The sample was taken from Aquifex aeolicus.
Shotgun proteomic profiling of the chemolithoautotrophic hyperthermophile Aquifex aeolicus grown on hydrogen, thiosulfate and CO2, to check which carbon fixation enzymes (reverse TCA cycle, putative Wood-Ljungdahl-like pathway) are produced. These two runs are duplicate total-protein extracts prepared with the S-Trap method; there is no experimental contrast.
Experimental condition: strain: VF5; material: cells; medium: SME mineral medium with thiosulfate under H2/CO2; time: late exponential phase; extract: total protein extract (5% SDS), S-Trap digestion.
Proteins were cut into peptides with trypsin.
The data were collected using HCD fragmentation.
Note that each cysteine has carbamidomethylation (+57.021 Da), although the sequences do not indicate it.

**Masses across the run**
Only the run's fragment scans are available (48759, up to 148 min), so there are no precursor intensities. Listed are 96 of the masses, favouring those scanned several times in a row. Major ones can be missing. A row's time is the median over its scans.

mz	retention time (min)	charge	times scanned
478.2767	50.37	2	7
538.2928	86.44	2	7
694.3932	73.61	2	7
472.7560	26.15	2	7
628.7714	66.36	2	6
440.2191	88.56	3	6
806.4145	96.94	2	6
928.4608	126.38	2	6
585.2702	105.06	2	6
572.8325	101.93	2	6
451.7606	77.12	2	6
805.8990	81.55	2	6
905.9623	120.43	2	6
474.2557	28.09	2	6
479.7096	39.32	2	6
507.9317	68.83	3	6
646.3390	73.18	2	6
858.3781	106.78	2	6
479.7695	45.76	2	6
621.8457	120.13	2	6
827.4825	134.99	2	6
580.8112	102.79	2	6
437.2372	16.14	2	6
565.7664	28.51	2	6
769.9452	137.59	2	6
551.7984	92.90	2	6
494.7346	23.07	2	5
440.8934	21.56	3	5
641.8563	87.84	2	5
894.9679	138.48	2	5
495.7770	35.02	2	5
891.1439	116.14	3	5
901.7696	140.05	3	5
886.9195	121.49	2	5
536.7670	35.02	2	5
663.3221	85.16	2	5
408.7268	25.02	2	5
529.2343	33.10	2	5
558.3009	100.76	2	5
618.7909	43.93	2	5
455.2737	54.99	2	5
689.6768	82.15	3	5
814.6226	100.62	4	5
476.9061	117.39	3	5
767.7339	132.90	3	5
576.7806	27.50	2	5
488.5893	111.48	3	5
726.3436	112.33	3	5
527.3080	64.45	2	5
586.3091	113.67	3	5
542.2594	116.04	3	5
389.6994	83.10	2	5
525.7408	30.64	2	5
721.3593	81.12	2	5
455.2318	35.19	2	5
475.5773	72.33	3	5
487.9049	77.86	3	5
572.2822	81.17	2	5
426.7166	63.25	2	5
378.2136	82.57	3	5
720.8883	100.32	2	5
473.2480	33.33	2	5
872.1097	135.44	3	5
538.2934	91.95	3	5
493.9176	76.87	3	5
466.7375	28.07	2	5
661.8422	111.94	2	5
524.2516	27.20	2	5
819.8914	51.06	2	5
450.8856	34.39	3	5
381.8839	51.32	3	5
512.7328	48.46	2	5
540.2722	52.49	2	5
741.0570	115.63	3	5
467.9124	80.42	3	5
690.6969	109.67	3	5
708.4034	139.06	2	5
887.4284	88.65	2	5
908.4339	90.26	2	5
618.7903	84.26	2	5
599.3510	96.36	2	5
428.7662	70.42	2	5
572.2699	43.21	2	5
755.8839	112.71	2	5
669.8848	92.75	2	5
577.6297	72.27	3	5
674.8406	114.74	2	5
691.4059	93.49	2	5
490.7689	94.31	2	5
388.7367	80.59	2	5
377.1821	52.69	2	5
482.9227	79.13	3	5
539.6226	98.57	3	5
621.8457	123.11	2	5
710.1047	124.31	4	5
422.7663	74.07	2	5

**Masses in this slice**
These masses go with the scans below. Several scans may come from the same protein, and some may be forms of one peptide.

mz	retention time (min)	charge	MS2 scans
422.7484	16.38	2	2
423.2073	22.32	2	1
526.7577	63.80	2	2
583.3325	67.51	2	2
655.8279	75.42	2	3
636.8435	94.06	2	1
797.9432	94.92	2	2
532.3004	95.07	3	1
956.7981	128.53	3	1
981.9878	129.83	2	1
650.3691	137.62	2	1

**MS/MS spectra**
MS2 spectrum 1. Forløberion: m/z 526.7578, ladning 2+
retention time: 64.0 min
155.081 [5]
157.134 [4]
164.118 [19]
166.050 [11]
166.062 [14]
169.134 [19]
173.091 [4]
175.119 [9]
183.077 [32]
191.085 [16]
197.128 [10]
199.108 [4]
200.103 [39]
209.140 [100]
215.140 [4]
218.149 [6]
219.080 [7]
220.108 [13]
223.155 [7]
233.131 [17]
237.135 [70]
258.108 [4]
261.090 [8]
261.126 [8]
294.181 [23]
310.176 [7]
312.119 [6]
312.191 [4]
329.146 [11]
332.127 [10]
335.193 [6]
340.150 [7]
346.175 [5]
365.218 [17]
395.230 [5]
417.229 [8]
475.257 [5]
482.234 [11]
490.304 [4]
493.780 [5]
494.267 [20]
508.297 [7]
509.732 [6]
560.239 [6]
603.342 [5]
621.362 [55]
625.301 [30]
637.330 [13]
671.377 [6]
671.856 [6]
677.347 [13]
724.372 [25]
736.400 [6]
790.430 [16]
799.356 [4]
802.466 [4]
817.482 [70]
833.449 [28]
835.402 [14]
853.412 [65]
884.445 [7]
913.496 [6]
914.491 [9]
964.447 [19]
Annotation: b2-17 183.08, b2 200.10, y2 294.18, b3-17 312.12, b3 329.15, MEA internal 332.13, y3 365.22, y8-18^2 482.23, y5 625.30, y6 724.37, y7-18 835.40, y7 853.41, y8-17 964.45
Suggested sequence: AQEVMEAFK
Confidence: 99%

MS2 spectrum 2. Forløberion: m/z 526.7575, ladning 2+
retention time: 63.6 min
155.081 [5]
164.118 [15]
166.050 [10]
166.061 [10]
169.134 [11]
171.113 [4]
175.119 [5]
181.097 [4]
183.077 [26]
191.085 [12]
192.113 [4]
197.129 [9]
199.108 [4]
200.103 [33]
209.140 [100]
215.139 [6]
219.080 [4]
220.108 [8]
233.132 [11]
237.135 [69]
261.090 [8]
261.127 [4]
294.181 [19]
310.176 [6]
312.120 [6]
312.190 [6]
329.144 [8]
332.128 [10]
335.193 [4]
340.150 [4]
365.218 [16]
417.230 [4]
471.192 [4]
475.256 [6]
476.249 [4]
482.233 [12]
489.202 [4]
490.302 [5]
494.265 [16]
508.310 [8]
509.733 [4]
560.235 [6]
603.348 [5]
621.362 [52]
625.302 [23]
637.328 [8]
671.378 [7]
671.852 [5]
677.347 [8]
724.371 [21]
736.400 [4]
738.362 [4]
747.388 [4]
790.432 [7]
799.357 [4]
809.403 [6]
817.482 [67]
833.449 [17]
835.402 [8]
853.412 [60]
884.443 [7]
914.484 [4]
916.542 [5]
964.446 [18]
Same precursor as scan 1 and at about the same time. The peaks in common include scan 1's b2, b3, y2, y3, y5, y6 and y7.
Annotation: b2-17 183.08, b2 200.10, y2 294.18, b3-17 312.12, b3 329.14, MEA internal 332.13, y3 365.22, y4-18 476.25, y8-18^2 482.23, EVME internal 489.20, y4 494.27, y5 625.30, y6 724.37, y7-18 835.40, y7 853.41, y8-17 964.45
Suggested sequence: AQEVMEAFK
Confidence: 99%

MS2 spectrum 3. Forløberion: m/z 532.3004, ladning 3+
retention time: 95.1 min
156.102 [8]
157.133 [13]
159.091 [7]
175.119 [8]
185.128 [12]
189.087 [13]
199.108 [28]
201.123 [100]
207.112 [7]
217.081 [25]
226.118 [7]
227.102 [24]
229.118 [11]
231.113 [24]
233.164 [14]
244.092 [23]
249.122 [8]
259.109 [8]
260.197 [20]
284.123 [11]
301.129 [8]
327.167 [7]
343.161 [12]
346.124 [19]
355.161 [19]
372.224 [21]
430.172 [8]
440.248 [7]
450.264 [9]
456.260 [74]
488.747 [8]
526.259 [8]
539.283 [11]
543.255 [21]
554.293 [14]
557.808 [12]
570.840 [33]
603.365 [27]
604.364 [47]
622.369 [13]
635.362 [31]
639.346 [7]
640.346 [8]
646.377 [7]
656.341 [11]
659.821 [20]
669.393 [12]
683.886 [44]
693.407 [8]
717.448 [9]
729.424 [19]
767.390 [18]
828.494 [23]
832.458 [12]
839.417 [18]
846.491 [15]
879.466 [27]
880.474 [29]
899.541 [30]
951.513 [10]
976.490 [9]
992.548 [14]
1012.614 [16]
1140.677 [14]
Annotation: a2 201.12, b2 229.12, y2 260.20, PEG internal 284.12, PEGA internal 355.16, y8^2 450.26, y13^3 456.26, PEGALA internal 539.28, y11^2 570.84, y12^2 635.36, y13^2 683.89, y6 729.42, b8 767.39, y7 828.49, y9 1012.61, y11 1140.68
Suggested sequence: DIPEGALAVSRPELK
Confidence: 99%

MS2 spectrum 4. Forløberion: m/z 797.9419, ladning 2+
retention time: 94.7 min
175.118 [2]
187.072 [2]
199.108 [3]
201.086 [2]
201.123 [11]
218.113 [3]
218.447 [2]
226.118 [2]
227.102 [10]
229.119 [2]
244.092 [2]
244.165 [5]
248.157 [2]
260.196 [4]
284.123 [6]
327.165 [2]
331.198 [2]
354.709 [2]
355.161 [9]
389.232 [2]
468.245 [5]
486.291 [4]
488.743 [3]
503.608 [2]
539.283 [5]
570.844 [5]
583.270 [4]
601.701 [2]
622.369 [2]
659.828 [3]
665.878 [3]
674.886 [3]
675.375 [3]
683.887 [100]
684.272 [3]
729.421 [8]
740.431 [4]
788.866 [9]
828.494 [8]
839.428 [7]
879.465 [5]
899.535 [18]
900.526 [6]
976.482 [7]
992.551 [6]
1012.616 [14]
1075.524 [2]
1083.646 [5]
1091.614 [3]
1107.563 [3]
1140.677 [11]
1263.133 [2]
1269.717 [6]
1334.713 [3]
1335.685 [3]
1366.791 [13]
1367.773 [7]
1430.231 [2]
Same neutral mass as scan 3, in a different charge state and at about the same time. The peaks in common include scan 3's b2, y2, y6, y7, y9, y11, y11^2 and y13^2.
Annotation: EG internal 187.07, PE-28 internal 199.11, a2 201.12, PE internal 227.10, b2 229.12, y2 260.20, PEG internal 284.12, PEGA internal 355.16, y3 389.23, PEGAL internal 468.25, y4 486.29, PEGALA internal 539.28, y11^2 570.84, b6 583.27, b13-17^2 659.83, y13-18^2 674.89, y13-17^2 675.38, y13^2 683.89, y6 729.42, y14^2 740.43, y7 828.49, y8 899.54, y9 1012.62, y10 1083.65, y11 1140.68, y12 1269.72, b13 1335.69, y13 1366.79
Suggested sequence: DIPEGALAVSRPELK
Confidence: 99%

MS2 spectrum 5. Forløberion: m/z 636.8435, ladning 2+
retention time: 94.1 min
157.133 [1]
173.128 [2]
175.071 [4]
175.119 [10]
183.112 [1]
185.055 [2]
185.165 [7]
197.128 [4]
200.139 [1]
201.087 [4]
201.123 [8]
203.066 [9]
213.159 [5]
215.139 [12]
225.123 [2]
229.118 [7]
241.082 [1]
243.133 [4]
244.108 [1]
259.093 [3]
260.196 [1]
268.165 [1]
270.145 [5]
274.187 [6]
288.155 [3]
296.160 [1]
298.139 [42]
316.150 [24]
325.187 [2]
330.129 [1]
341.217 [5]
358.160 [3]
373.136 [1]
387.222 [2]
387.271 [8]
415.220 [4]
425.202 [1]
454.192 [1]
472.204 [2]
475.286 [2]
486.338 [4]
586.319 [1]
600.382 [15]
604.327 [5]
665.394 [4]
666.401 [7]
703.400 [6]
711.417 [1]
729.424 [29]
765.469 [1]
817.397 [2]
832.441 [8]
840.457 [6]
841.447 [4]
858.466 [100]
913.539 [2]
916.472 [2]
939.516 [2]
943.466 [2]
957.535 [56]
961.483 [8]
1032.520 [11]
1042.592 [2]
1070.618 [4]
Annotation: SL-28 internal 173.13, a2 175.07, y1 175.12, SL-18 internal 183.11, b2-18 185.06, LV-28 internal 185.17, SL internal 201.12, b2 203.07, LV internal 213.16, VE internal 229.12, EE-18 internal 241.08, EE internal 259.09, y2 274.19, a3 288.16, b3-18 298.14, b3 316.15, VEE internal 358.16, EEN internal 373.14, a4 387.22, y3 387.27, b4 415.22, VEEN internal 472.20, y4 486.34, y5 600.38, y6-18 711.42, y6 729.42, y7-18 840.46, y7-17 841.45, y7 858.47, y8-18 939.52, y8 957.54, y9 1070.62
Suggested sequence: DSLVEENVIVR
Confidence: 99%
Looks chimeric with: ELAEEVENTIK [z=2] - b2 243.13, y2 260.20, y4 475.29, y5 604.33, y6 703.40, y7 832.44, y8 961.48, y9 1032.52

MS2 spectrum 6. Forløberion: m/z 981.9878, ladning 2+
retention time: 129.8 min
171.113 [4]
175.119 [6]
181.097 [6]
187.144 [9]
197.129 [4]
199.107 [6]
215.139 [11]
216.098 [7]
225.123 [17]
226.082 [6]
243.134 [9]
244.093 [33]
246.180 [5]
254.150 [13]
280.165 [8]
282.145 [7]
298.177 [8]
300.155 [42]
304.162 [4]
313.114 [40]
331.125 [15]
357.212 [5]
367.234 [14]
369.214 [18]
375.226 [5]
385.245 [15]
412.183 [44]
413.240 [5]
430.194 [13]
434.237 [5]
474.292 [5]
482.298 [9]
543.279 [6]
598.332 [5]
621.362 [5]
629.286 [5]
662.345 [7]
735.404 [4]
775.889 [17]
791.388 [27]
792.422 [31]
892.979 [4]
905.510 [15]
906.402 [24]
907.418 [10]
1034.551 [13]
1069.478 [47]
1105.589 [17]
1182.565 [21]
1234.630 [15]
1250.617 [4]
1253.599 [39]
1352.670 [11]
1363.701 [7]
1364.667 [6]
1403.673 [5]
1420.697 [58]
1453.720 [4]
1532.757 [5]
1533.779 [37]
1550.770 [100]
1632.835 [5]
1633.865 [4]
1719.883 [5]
Annotation: IG internal 171.11, EI-28 internal 215.14, a2 216.10, EI-18 internal 225.12, b2-18 226.08, EI internal 243.13, b2 244.09, y2 246.18, IGE-18 internal 282.15, IGE internal 300.16, b3-18 313.11, b3 331.13, y3-18 357.21, y3 375.23, b4-18 412.18, b4 430.19, y4 474.29, b5 543.28, y5 621.36, y6 735.40, y7 792.42, y8 905.51, y9 1034.55, y10 1105.59, y11 1234.63, y13-17 1403.67, y13 1420.70, y14 1533.78, y15 1632.84, y16 1719.88
Suggested sequence: NESVIGEEAEIGNFVEVK
Confidence: 99%

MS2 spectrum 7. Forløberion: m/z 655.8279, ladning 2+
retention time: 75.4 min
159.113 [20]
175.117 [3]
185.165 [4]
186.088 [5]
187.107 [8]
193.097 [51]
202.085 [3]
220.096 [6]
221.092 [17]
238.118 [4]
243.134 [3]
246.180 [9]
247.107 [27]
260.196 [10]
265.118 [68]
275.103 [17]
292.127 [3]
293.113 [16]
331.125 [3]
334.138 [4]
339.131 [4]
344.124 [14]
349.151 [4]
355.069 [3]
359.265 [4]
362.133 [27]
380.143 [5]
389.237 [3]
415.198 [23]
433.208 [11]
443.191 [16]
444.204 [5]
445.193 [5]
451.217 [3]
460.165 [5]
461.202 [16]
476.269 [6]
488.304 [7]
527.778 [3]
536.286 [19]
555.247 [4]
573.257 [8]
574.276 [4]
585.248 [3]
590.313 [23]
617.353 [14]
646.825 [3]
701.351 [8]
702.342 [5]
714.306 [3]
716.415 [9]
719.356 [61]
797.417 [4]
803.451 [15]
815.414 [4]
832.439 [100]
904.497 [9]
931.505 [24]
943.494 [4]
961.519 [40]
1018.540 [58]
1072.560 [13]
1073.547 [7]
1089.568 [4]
Annotation: SV-28 internal 159.11, SV internal 187.11, IE internal 243.13, y2 260.20, a2 265.12, b2-18 275.10, b2 293.11, ENS internal 331.13, b3-18 362.13, b3 380.14, y3 389.24, ENSE internal 460.17, b4-18 461.20, y4 476.27, y5 590.31, parent-18^2 646.83, y6-18 701.35, y6 719.36, y7-17 815.41, y7 832.44, y8 931.51, y9 1018.54
Suggested sequence: EYSVIENSEIK
Confidence: 99%

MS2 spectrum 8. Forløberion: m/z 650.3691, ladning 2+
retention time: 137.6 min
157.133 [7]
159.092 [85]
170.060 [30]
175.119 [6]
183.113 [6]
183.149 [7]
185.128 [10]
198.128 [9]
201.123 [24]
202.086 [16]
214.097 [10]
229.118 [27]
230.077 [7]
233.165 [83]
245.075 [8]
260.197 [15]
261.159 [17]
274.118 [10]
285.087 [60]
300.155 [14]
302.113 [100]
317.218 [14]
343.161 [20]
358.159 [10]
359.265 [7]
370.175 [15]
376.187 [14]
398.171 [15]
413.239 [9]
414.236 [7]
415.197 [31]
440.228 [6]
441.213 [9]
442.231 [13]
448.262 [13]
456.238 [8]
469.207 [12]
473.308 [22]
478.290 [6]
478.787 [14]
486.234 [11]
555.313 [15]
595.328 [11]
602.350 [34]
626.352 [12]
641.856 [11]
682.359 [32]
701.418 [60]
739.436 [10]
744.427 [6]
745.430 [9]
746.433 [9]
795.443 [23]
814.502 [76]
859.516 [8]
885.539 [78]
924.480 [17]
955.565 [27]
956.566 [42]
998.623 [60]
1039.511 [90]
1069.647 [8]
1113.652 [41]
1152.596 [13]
Annotation: LA-28 internal 157.13, imm(W) 159.09, LA internal 185.13, DL-28 internal 201.12, DL internal 229.12, y2 260.20, a2 274.12, DLA internal 300.16, b2 302.11, VEN internal 343.16, y3 359.27, DLAL internal 413.24, b3 415.20, VENV internal 442.23, y4 473.31, b4 486.23, y5 602.35, parent-17^2 641.86, y6 701.42, y7 814.50, y8 885.54, y9 998.62, y10 1113.65
Suggested sequence: WDLALVENVIK
Confidence: 99%
Looks chimeric with: FLDELSFMGIK [z=2] - b2 261.16, y3 317.22, b3 376.19, y4 448.26, y5 595.33, y6 682.36, y7 795.44, y8 924.48, y9 1039.51, y10 1152.60

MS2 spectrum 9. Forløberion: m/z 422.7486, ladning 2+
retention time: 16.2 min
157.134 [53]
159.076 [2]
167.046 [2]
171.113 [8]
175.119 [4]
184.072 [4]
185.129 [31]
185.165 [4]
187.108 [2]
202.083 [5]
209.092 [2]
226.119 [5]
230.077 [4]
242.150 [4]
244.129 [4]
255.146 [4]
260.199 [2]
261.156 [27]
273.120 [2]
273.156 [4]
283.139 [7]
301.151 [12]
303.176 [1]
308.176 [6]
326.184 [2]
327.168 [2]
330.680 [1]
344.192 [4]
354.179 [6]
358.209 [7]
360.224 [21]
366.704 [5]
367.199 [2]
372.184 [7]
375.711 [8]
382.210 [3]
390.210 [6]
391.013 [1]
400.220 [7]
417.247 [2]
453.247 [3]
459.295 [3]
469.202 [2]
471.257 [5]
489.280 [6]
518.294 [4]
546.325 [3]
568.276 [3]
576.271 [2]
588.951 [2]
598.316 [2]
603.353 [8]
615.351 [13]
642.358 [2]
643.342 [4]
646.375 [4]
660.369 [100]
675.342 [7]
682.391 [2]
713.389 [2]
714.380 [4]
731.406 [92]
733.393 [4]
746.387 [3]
Annotation: a2 157.13, GGS-18 internal 184.07, b2 185.13, SV internal 187.11, GGS internal 202.08, b3 242.15, y2-17 244.13, y2 261.16, AGGS internal 273.12, GGSV internal 301.15, y3 360.22, SVVN internal 400.22, y4 459.30, y5 546.33, y6 603.35, y7-18 642.36, y7-17 643.34, y7 660.37, y8-18 713.39, y8-17 714.38, y8 731.41
Suggested sequence: IAGGSVVNK
Confidence: 99%

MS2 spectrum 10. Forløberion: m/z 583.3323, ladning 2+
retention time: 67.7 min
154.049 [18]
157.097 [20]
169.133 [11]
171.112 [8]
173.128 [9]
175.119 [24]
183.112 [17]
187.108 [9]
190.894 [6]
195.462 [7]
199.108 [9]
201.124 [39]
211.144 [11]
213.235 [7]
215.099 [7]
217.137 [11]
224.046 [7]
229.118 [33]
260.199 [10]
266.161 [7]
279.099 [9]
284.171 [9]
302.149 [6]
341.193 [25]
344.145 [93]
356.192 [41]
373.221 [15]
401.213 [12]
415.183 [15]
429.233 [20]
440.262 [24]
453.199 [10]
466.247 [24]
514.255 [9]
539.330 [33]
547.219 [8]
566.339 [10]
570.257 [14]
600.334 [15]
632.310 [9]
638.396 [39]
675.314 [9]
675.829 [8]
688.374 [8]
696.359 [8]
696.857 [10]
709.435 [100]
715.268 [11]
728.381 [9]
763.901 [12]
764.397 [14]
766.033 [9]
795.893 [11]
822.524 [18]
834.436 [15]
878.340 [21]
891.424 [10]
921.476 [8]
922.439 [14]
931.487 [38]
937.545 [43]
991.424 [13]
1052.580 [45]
Annotation: VG internal 157.10, AV internal 171.11, a2 201.12, b2 229.12, y2-18 266.16, y2 284.17, y3 341.19, b3 344.15, DDIA internal 415.18, y4 440.26, y5 539.33, y6 638.40, y7 709.44, y8 822.52, y9 937.55, y10 1052.58
Suggested sequence: IDDIAVVVGHK
Confidence: 99%

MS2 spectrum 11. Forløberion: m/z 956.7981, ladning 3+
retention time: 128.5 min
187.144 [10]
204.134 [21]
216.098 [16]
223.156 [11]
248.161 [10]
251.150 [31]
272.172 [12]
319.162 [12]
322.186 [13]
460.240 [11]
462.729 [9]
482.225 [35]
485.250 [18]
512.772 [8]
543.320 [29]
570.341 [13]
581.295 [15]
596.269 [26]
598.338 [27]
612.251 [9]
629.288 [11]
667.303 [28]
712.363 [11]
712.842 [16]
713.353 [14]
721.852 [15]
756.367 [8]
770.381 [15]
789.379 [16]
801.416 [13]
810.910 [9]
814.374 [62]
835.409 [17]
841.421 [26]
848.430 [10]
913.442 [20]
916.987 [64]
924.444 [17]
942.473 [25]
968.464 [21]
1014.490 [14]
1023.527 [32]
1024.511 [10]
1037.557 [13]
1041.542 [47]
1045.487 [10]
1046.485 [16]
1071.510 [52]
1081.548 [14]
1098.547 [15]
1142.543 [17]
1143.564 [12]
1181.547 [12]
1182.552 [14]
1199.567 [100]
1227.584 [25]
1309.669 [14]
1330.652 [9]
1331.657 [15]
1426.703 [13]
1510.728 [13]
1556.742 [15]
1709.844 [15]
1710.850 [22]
Annotation: y2 204.13, NT internal 216.10, a2 223.16, b2 251.15, y3 319.16, b3 322.19, b9-18^2 462.73, y4 482.23, b4 485.25, a5 570.34, y5 596.27, b5 598.34, y6 667.30, b14-18^2 712.84, b14^2 721.85, b7 770.38, y7 814.37, b16^2 835.41, b8 841.42, y8 913.44, b9-18 924.44, b9 942.47, y9 1014.49, b10-18 1023.53, b10 1041.54, y10 1071.51, b11 1098.55, y11 1142.54, y12-18 1181.55, y12-17 1182.55, y12 1199.57, b12 1227.58, y14 1426.70, y15-17 1510.73, b15 1556.74, b17-17 1709.84, b17-17 13C 1710.85
Suggested sequence: HLAYIGDATVGENTNIGAGTVFANYDGK
Confidence: 99%

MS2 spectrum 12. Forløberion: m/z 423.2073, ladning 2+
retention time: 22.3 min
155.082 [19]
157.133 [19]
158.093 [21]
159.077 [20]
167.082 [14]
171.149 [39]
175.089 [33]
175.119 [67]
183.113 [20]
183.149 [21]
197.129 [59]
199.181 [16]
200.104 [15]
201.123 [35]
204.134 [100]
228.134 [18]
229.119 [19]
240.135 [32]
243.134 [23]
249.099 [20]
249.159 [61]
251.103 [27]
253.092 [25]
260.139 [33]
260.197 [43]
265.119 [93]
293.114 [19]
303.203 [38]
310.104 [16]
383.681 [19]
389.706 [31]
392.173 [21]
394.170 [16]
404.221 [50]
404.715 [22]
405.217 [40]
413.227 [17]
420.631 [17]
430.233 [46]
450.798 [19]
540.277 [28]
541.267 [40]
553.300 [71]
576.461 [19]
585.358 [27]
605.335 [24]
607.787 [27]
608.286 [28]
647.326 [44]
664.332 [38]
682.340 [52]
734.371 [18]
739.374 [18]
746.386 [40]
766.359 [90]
Annotation: y2 204.13, a2 265.12, b2 293.11, y3 303.20, y5 553.30, y6-18 664.33, y6 682.34
Suggested sequence: YESYVGK
Confidence: 95%

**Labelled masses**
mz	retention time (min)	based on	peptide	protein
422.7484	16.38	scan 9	IAGGSVVNK	glmU
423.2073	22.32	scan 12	YESYVGK	glmU
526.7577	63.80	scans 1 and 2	AQEVMEAFK	glmU
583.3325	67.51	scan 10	IDDIAVVVGHK	glmU
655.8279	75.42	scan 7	EYSVIENSEIK	glmU
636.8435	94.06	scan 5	DSLVEENVIVR	glmU
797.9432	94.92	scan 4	DIPEGALAVSRPELK	glmU
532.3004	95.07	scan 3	DIPEGALAVSRPELK	glmU
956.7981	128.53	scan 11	HLAYIGDATVGENTNIGAGTVFANYDGK	glmU
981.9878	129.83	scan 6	NESVIGEEAEIGNFVEVK	glmU
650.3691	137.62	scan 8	WDLALVENVIK	glmU

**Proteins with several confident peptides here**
- Scans 1, 2, 3, 4, 5, 6, 7, 8, 9, 10, 11 and 12: 10 peptides of Bifunctional protein GlmU (glmU, O66863). These scans cover residues 43-62, 237-247, 307-328, 341-358, 370-397, 400-406 and 428-451 of its 464 residues.